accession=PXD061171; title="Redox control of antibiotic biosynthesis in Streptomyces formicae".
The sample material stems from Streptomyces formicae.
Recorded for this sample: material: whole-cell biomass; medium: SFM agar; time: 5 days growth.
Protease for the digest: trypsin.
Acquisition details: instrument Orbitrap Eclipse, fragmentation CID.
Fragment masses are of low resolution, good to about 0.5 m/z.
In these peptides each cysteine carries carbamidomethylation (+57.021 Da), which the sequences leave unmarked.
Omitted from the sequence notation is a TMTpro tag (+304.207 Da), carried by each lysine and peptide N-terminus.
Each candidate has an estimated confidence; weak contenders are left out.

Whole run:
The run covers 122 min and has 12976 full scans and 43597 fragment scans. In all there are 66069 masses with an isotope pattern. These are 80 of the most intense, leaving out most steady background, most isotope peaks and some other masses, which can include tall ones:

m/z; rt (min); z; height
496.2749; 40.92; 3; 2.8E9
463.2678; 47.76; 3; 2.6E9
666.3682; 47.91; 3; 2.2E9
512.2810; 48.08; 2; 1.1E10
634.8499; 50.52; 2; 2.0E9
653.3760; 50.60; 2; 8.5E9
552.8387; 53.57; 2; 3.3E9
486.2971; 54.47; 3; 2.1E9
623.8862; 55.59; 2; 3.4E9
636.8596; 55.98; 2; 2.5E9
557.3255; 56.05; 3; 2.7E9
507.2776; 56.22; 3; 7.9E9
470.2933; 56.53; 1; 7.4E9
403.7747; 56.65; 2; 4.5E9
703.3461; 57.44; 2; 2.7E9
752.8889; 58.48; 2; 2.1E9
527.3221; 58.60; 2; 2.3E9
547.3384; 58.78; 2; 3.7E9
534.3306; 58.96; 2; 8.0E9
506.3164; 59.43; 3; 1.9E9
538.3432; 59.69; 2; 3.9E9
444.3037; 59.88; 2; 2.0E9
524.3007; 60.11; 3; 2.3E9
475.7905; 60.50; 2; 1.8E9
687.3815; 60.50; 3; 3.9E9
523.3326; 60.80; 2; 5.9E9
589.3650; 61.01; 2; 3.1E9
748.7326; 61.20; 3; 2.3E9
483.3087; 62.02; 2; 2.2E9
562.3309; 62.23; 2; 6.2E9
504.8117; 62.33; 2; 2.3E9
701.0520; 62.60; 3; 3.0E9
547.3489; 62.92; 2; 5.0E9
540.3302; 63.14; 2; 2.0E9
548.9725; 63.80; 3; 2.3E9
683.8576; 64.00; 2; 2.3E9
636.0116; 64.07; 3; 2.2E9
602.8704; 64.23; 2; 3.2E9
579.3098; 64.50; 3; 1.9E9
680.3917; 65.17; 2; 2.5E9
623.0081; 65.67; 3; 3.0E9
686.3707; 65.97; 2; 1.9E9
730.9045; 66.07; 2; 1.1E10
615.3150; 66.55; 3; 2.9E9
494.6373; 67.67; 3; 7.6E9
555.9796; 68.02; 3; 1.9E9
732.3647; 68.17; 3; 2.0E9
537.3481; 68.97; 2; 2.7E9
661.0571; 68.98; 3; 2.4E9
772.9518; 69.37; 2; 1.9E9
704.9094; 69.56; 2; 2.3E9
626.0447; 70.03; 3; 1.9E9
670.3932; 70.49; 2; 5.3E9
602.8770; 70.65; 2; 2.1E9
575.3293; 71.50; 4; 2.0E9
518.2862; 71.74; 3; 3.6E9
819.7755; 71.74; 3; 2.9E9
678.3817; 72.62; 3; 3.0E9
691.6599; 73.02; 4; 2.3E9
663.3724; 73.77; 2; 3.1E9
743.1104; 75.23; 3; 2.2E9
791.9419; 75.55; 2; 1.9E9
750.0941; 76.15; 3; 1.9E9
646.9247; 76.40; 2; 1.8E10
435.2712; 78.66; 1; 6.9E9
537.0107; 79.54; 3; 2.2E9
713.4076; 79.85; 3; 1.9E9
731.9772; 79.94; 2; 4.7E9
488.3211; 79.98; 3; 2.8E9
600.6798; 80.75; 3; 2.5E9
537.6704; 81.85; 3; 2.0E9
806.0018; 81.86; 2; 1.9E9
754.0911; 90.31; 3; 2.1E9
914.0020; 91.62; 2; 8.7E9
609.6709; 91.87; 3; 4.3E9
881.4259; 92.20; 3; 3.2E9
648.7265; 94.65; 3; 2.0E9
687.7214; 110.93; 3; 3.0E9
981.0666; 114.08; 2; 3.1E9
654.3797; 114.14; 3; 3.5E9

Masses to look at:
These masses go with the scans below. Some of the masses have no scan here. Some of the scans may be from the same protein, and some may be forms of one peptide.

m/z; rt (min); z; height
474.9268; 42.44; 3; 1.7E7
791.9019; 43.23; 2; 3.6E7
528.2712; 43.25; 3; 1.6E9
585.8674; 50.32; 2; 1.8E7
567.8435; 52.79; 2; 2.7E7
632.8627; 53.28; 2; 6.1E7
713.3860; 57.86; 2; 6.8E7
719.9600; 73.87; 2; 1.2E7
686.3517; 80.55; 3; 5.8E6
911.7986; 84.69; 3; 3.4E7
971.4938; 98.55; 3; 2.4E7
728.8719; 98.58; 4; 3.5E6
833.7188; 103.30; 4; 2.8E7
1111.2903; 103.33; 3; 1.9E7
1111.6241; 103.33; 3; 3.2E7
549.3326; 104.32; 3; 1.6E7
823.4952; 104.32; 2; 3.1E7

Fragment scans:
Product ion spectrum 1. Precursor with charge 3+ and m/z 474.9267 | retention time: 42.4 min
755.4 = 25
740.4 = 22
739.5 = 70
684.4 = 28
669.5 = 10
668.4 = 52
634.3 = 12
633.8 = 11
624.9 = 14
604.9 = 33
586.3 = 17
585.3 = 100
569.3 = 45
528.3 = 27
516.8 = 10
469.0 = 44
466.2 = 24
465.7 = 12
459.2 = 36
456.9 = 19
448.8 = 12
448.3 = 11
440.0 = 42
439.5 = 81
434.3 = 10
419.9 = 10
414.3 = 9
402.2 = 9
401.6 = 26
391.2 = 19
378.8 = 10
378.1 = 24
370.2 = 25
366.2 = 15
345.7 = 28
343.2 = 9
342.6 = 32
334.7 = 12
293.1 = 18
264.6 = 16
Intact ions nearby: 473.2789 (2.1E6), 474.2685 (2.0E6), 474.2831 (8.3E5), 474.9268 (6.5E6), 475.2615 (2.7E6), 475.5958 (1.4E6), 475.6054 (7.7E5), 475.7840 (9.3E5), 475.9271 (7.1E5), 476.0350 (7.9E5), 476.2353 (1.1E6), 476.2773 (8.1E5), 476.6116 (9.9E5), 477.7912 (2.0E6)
Sequences that fit:
* TYVAVGHSER - almost certain
Fragment ions: y5²⁺ (293.1); y6²⁺ (342.6); y7²⁺ (378.1); y3 (391.2); b5²⁺ (419.9); b6-H2O²⁺ (439.5); b6²⁺ (448.8); precursor-H2O³⁺ (469.0); b7²⁺ (516.8); y4 (528.3); b2 (569.3); y5 (585.3); y5 isotope (586.3); b9²⁺ (624.9); b3 (668.4); b3 isotope (669.5); y6 (684.4); b4 (739.5); b4 isotope (740.4); y7 (755.4)

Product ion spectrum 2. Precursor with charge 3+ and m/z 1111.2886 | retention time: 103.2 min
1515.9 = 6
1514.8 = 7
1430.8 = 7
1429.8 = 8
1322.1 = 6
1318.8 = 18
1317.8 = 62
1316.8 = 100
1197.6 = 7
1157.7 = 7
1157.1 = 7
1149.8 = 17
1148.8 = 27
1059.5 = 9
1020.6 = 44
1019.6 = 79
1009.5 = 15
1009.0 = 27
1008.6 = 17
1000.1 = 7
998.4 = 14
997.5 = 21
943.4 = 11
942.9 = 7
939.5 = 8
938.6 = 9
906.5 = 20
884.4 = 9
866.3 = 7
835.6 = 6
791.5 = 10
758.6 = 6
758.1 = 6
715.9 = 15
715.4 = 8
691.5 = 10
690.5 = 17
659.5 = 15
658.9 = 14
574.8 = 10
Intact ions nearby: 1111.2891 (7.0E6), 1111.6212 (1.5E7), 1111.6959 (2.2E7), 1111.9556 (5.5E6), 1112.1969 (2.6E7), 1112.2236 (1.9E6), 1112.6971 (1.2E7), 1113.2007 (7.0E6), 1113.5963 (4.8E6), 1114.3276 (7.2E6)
Sequences that fit:
* TVCGLALPEGLVDGSELPAPIFTPAAK - highly likely
Fragment ions: y8²⁺ (574.8); y10²⁺ (658.9); y4 (690.5); y4 isotope (691.5); y11²⁺ (715.4); b12²⁺ (758.1); y5 (791.5); b6 (906.5); y6 (938.6); b16-H2O²⁺ (942.9); b17²⁺ (1009.0); b7 (1019.6); b7 isotope (1020.6); y8 (1148.8); y8 isotope (1149.8); y20²⁺ (1157.1); b21²⁺ (1197.6); y10 (1316.8); y10 isotope (1317.8); y11 (1429.8); y11 isotope (1430.8); b12 (1514.8); b12 isotope (1515.9)

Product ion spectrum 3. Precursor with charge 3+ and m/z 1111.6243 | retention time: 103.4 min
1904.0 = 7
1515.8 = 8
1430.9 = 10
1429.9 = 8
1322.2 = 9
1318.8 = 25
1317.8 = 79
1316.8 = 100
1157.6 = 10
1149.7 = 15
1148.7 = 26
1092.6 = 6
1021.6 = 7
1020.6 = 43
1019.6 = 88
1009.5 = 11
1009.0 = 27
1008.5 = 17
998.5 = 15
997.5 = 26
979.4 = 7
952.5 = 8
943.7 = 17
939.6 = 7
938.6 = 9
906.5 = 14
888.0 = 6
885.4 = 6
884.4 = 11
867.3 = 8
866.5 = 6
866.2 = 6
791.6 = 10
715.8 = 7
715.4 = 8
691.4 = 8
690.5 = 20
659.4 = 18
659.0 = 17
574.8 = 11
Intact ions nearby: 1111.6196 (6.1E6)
Sequences that fit:
* TVCGLALPEGLVDGSELPAPIFTPAAK isolated at M+1 - highly likely
Fragment ions: y8²⁺ (574.8); y10²⁺ (659.0); y4 (690.5); y4 isotope (691.4); y11²⁺ (715.4); y5 (791.6); b15²⁺ (888.0); b6 (906.5); y6 (938.6); y6 isotope (939.6); b16²⁺ (952.5); b17²⁺ (1009.0); b7 (1019.6); b7 isotope (1020.6); b19²⁺ (1092.6); y8 (1148.7); y8 isotope (1149.7); y20²⁺ (1157.6); y10 (1316.8); y10 isotope (1317.8); b23²⁺ (1322.2); y11 (1429.9)

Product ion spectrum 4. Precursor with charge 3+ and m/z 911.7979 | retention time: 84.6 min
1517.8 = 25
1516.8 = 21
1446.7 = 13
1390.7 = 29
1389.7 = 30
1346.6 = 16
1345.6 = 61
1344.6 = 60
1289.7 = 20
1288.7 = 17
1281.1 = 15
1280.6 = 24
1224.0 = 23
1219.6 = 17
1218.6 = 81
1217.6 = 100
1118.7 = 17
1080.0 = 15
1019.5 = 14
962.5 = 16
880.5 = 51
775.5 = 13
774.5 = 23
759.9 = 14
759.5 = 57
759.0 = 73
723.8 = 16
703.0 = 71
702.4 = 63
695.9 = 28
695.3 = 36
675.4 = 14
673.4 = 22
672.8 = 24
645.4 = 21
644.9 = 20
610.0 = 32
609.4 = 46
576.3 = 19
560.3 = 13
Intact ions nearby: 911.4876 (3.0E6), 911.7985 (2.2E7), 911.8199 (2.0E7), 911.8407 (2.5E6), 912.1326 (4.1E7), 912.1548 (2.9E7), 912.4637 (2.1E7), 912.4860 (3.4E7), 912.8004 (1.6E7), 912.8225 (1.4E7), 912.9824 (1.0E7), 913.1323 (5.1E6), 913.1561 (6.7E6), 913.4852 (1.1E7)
Sequences that fit:
* VWAIGTGEVATPEDAQEVCGAIR - highly likely
Fragment ions: y5 (576.3); b9²⁺ (609.4); b10²⁺ (644.9); y12²⁺ (672.8); y6 (675.4); b11²⁺ (695.3); y13²⁺ (723.8); y14²⁺ (759.0); b4 (774.5); b4 isotope (775.5); b18²⁺ (1080.0); b8 (1118.7); b9 (1217.6); b9 isotope (1218.6); b21²⁺ (1224.0); b22²⁺ (1280.6); b10 (1288.7); y12 (1344.6); y12 isotope (1345.6); b11 (1389.7); b11 isotope (1390.7); y14 (1516.8); y14 isotope (1517.8)

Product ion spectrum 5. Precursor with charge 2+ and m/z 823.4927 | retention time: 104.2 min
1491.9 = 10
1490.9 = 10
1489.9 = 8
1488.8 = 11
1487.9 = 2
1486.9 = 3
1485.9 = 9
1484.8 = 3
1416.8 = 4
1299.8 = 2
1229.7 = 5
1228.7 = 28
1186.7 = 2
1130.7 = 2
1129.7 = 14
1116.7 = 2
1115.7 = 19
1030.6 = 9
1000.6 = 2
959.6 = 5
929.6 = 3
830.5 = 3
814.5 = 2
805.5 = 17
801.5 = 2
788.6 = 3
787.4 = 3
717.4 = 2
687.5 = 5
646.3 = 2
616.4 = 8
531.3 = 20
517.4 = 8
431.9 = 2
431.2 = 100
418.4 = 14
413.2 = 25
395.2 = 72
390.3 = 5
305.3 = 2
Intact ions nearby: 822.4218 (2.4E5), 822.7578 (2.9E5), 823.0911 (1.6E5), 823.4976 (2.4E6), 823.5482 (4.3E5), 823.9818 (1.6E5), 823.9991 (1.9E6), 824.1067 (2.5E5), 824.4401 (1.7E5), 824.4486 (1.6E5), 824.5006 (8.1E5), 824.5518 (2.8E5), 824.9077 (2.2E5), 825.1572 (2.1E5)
Sequences that fit:
* IVVAELADALTAR - almost certain
Fragment ions: a1 (390.3); b1 (418.4); b2 (517.4); y5 (531.3); b3 (616.4); y6 (646.3); b4 (687.5); y7 (717.4); a5 (788.6); precursor-H2O²⁺ (814.5); y8 (830.5); b6 (929.6); y9 (959.6); b7 (1000.6); y10 (1030.6); b8 (1115.7); b8 isotope (1116.7); y11 (1129.7); y11 isotope (1130.7); b9 (1186.7); y12 (1228.7); y12 isotope (1229.7); b10 (1299.8)

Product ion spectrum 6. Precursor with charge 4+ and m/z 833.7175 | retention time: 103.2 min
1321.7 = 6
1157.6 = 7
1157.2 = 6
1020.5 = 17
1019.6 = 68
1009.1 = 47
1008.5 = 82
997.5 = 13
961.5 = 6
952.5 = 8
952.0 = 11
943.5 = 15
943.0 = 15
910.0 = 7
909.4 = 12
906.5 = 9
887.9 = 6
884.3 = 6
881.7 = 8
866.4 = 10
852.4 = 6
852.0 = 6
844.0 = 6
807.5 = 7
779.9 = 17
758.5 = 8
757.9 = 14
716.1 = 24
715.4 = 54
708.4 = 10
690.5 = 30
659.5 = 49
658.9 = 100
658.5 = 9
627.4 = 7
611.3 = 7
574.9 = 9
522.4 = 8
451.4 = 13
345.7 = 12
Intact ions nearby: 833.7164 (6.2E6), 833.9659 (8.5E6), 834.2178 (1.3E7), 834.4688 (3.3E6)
The same neutral mass as scan 2, in a different charge state and at about the same time. Shared peaks include scan 2's b6, b7, b12²⁺, y4, y8²⁺, y10²⁺ and y11²⁺.
Sequences that fit:
* TVCGLALPEGLVDGSELPAPIFTPAAK - highly likely
Fragment ions: y4²⁺ (345.7); y1 (451.4); y2 (522.4); y8²⁺ (574.9); y10²⁺ (658.9); y4 (690.5); b11²⁺ (708.4); y11²⁺ (715.4); b12²⁺ (757.9); y12²⁺ (779.9); a5 (807.5); b14²⁺ (844.0); y14²⁺ (852.0); b6 (906.5); y15²⁺ (909.4); b16-H2O²⁺ (943.0); b16²⁺ (952.0); b17²⁺ (1008.5); b7 (1019.6); b7 isotope (1020.5); y20²⁺ (1157.6); b23²⁺ (1321.7)

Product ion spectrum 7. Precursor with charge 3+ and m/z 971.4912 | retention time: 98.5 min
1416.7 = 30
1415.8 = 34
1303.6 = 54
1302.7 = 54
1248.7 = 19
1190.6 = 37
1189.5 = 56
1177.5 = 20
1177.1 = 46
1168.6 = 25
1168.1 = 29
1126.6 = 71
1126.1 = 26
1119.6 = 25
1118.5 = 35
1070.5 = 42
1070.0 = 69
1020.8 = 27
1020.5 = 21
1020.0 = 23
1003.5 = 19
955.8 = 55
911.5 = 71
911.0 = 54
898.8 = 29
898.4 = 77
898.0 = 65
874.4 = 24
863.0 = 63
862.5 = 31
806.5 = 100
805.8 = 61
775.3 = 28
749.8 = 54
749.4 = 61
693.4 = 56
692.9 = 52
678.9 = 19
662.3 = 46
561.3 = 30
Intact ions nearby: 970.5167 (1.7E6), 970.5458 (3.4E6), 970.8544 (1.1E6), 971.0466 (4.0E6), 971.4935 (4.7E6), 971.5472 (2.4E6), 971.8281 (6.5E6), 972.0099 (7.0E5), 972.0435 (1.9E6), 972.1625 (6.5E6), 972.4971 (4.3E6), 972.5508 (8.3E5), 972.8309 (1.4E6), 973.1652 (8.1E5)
Sequences that fit:
* FEFGFEGEHLILADEVLTPDSSR - almost certain
Fragment ions: y5 (561.3); y6 (662.3); b9²⁺ (692.9); b10²⁺ (749.4); y7 (775.3); b11²⁺ (805.8); b12²⁺ (862.5); y8 (874.4); y16²⁺ or b13²⁺ (898.0); b14²⁺ (955.8); y9 (1003.5); b15²⁺ (1020.0); b16²⁺ (1070.0); y10 or b7 (1118.5); b17²⁺ (1126.1); b18²⁺ (1177.1); y11 (1189.5); y11 isotope (1190.6); y12 (1302.7); y12 isotope (1303.6); y13 (1415.8); y13 isotope (1416.7)

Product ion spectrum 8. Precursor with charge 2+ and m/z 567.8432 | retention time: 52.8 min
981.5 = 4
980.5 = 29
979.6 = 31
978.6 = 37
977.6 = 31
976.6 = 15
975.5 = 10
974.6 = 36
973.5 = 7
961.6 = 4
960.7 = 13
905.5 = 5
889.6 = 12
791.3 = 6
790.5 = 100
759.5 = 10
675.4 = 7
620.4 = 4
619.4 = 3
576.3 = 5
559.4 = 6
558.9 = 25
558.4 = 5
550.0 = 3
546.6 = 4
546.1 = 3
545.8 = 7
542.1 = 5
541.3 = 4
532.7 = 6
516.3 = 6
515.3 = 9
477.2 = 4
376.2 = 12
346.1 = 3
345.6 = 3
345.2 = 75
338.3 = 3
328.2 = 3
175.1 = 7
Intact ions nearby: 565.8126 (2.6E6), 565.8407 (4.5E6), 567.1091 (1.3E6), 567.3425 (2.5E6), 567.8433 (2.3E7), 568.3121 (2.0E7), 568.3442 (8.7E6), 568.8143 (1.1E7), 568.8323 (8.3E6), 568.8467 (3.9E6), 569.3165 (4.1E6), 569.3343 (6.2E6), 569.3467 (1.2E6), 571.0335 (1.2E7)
Sequences that fit:
* ATVVDVAR - almost certain
Fragment ions: y1 (175.1); y3-NH3 (328.2); y3 (345.2); b1 (376.2); b2 (477.2); y5-H2O (541.3); b3-H2O (558.4); precursor-H2O²⁺ (558.9); b3 (576.3); b4 (675.4); y7 (759.5); b5 (790.5); b5 isotope (791.3); b6 (889.6); b7 (960.7); b7 isotope (961.6)

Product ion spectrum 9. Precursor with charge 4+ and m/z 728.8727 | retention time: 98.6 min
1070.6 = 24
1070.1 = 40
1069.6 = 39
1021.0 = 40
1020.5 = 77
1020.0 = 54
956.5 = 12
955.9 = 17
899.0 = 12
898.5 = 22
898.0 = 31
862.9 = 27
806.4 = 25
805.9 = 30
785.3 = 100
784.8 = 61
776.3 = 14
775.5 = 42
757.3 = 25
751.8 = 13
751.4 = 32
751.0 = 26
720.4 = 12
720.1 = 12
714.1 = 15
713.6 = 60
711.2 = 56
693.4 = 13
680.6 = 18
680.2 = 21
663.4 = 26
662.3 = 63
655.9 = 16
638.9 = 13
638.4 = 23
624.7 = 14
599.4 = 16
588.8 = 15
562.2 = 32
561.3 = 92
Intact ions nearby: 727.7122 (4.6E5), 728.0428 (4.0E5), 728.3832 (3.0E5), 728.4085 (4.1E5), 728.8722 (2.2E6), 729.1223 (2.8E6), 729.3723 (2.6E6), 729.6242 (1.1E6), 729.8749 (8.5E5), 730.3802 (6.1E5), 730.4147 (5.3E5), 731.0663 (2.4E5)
The same neutral mass as scan 7, at another charge and at about the same time. Shared peaks include scan 7's b11²⁺, b12²⁺, b14²⁺, b15²⁺, b16²⁺, y5, y6 and y7.
Sequences that fit:
* FEFGFEGEHLILADEVLTPDSSR - highly likely
Fragment ions: y5 (561.3); y5 isotope (562.2); y6 (662.3); y6 isotope (663.4); y7-H2O or a4 (757.3); y7 (775.5); y7 isotope (776.3); b4 (785.3); b11²⁺ (805.9); b12²⁺ (862.9); y16²⁺ or b13²⁺ (898.0); b14²⁺ (955.9); b15²⁺ (1020.5); b16²⁺ (1069.6)

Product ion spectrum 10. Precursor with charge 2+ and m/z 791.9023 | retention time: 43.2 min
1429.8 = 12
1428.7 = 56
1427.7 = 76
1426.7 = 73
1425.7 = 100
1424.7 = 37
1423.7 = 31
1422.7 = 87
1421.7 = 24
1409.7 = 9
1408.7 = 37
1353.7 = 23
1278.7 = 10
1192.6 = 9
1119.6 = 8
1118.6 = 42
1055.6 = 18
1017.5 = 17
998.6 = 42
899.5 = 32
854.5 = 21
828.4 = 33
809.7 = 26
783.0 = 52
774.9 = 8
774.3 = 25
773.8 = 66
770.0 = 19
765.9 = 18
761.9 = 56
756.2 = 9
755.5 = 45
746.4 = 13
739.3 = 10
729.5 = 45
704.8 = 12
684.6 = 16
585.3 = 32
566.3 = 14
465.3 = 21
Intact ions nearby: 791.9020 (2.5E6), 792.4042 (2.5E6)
Compared with scan 1, the neutral mass is about 160.03 Da heavier. The peaks in common include scan 1's y5, y6 and y7. Moved by the same mass, divided by the ion's charge: that scan's b2 to 729.5 (b3 here), b3 to 828.4 (b4 here), b4 to 899.5 (b5 here), b9²⁺ to 704.8 (b10²⁺ here).
Sequences that fit:
* CTYVAVGHSER - almost certain
Fragment ions: b1 (465.3); b2 (566.3); y5 (585.3); y6 (684.6); b10²⁺ (704.8); b3 (729.5); y7 (755.5); precursor-H2O²⁺ (783.0); b4 (828.4); y8 (854.5); b5 (899.5); b6 (998.6); y9 (1017.5); b7 (1055.6); y10 (1118.6); y10 isotope (1119.6); b8 (1192.6); b10 (1408.7); b10 isotope (1409.7)

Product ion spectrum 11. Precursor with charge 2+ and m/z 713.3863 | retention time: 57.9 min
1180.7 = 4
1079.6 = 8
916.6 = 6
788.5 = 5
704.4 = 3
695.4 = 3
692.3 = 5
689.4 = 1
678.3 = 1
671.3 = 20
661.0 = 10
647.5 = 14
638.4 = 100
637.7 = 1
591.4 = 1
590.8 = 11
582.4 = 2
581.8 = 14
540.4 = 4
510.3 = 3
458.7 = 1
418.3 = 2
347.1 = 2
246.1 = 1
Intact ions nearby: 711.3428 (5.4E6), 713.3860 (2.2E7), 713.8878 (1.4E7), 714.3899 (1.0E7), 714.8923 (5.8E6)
Sequences that fit:
* AGQQVQYTLN - almost certain
Fragment ions: y2 (246.1); y3 (347.1); y4 (510.3); y5 (638.4); b4-H2O (671.3); b4 (689.4); precursor-H2O²⁺ (704.4); b5 (788.5); b6 (916.6); b7 (1079.6); b8 (1180.7)

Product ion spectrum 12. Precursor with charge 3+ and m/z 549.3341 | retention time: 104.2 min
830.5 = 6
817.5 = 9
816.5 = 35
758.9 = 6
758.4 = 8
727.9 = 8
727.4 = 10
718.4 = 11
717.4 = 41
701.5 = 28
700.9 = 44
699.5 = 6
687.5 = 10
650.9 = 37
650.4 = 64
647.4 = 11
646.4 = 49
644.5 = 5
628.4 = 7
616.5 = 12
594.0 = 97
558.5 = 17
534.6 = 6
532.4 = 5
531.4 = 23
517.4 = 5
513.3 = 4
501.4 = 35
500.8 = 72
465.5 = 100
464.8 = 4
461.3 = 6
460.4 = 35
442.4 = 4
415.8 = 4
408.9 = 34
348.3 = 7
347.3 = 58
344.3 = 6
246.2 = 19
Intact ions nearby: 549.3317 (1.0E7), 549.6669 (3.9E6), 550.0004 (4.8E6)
The same neutral mass as scan 5, at another charge and at about the same time. The peaks in common include scan 5's b2, b3, b4, y5, y6, y7 and y8.
Sequences that fit:
* IVVAELADALTAR - almost certain
Fragment ions: y2 (246.2); y3 (347.3); y8²⁺ (415.8); y4-H2O (442.4); y4 (460.4); y4 isotope (461.3); b6²⁺ (465.5); b7²⁺ (500.8); y5-H2O (513.3); b2 (517.4); y5 (531.4); y5 isotope (532.4); b8²⁺ (558.5); b9²⁺ (594.0); b3 (616.5); y6-H2O (628.4); y6 (646.4); y6 isotope (647.4); b10²⁺ (650.4); b4 (687.5); y7-H2O (699.5); b11²⁺ (700.9); y7 (717.4); y7 isotope (718.4); b12-H2O²⁺ (727.4); b5 (816.5); b5 isotope (817.5); y8 (830.5)

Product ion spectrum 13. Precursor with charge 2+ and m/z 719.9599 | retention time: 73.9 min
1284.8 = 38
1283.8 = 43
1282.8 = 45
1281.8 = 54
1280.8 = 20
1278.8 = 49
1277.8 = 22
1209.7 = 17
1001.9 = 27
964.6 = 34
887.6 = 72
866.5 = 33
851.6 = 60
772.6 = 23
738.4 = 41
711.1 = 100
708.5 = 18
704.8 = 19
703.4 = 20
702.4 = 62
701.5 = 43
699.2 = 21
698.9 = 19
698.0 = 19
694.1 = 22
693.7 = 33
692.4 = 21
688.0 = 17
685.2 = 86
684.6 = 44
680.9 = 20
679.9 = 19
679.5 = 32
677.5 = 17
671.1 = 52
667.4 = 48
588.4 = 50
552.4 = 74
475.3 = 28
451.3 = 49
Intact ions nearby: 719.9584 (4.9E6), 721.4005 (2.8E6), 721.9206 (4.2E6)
Sequences that fit:
* GLILADTK - highly likely
* GIILADTK - less likely
Leucine and isoleucine cannot be told apart here.
Fragment ions, assuming the first: y1 (451.3); b2 (475.3); y2 (552.4); b3 (588.4); y3 (667.4); b4 (701.5); precursor-H2O²⁺ (711.1); y4 (738.4); b5 (772.6); y5 (851.6); b6 (887.6); y6 (964.6)

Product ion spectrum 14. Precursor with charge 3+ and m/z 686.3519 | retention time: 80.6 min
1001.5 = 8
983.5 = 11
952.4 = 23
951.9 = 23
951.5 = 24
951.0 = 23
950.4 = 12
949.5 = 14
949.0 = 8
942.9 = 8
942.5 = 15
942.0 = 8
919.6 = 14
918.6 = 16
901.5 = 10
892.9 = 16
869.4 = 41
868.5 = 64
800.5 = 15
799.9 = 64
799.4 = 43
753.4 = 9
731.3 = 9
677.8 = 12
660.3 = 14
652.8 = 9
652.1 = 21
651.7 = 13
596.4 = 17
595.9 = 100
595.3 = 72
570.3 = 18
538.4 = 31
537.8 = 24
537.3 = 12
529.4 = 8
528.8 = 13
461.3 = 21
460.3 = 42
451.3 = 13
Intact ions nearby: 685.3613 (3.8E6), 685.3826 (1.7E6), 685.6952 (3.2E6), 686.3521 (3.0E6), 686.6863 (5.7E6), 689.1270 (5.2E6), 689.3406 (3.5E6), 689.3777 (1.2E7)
Sequences that fit:
* GVYEDDRPVFDWVR - almost certain
Fragment ions: y3 (460.3); y8²⁺ (537.8); b7²⁺ (570.3); y9²⁺ (595.3); b4 (753.4); b11²⁺ or y12²⁺ (799.4); b5 (868.5); b5 isotope (869.4); y7 (918.6); b13²⁺ (942.5); b6 (983.5)

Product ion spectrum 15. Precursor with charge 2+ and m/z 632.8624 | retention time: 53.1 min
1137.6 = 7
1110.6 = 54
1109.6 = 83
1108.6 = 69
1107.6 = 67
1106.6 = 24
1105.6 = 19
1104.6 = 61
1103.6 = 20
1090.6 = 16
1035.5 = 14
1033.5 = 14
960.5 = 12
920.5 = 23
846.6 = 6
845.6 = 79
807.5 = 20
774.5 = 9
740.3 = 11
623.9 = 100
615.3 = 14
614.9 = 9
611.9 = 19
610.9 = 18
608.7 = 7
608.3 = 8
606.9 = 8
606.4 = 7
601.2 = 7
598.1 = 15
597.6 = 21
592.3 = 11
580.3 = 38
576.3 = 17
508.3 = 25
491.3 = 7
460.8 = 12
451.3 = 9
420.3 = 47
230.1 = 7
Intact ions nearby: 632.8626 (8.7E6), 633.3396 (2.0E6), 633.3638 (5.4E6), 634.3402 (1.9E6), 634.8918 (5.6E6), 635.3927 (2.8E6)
Sequences that fit:
* DATSQLIGR - almost certain
Fragment ions: y4²⁺ (230.1); b1 (420.3); b2 (491.3); b3 (592.3); precursor-H2O²⁺ (623.9); y7 (774.5); b5 (807.5); y8 (845.6); y8 isotope (846.6); b6 (920.5); b7 (1033.5); b8 (1090.6)

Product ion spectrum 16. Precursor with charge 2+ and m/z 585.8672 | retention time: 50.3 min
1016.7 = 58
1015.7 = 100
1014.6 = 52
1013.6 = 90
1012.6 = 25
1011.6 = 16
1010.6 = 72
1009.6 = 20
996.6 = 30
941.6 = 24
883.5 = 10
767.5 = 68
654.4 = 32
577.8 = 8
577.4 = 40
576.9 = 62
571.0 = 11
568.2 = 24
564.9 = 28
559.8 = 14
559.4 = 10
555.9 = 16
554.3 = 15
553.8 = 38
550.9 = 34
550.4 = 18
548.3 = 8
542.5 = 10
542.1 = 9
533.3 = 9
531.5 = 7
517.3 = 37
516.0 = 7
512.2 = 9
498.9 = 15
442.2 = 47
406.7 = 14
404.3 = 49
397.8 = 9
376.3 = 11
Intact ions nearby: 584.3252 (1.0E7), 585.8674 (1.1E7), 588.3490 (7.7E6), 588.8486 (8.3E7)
Sequences that fit:
* VLHSAALR - almost certain
Fragment ions: a1 (376.3); b1 (404.3); b5²⁺ (406.7); b6²⁺ (442.2); b7²⁺ (498.9); y5 or b2 (517.3); precursor-H2O²⁺ (576.9); b3 or y6 (654.4); y7 (767.5); b6 (883.5); b7 (996.6)

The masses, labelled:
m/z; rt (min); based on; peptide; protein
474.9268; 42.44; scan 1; TYVAVGHSER; tpiA
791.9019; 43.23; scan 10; CTYVAVGHSER; tpiA
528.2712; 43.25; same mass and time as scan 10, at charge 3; CTYVAVGHSER; tpiA
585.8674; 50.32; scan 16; VLHSAALR; Deoxyguanosinetriphosphate triphosphohydrolase-like protein (A0A291Q7R7)
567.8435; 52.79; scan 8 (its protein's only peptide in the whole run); ATVVDVAR; TetR family transcriptional regulator (A0ABY3WSH3) (rests on one peptide)
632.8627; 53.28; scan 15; DATSQLIGR; Deoxyguanosinetriphosphate triphosphohydrolase-like protein (A0A291Q7R7)
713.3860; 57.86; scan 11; AGQQVQYTLN; tpiA
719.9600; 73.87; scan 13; GLILADTK; purC
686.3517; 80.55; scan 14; GVYEDDRPVFDWVR; Deoxyguanosinetriphosphate triphosphohydrolase-like protein (A0A291Q7R7)
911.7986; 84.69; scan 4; VWAIGTGEVATPEDAQEVCGAIR; tpiA
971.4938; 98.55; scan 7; FEFGFEGEHLILADEVLTPDSSR; purC
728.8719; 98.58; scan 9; FEFGFEGEHLILADEVLTPDSSR; purC
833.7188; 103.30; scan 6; TVCGLALPEGLVDGSELPAPIFTPAAK; purC
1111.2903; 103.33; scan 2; TVCGLALPEGLVDGSELPAPIFTPAAK; purC
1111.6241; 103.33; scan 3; TVCGLALPEGLVDGSELPAPIFTPAAK isolated at M+1; purC
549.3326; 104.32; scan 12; IVVAELADALTAR; Deoxyguanosinetriphosphate triphosphohydrolase-like protein (A0A291Q7R7)
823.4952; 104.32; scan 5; IVVAELADALTAR; Deoxyguanosinetriphosphate triphosphohydrolase-like protein (A0A291Q7R7)

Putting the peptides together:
- Scans 1, 4, 10 and 11: 4 peptides of Triosephosphate isomerase (tpiA, A0A291Q5X7). These scans cover residues 97-107, 145-154 and 178-200 of its 261 residues.
- Scans 2, 3, 6, 7, 9 and 13: 3 peptides of Phosphoribosylaminoimidazole-succinocarboxamide synthase (purC, A0A291QAU1). These scans cover residues 129-155 and 201-231 of its 298 residues.
- Scans 5, 12, 14, 15 and 16: 4 peptides of Deoxyguanosinetriphosphate triphosphohydrolase-like protein (KY5_2527c, A0A291Q7R7). These scans cover residues 47-54, 198-211, 309-317 and 378-390 of its 439 residues.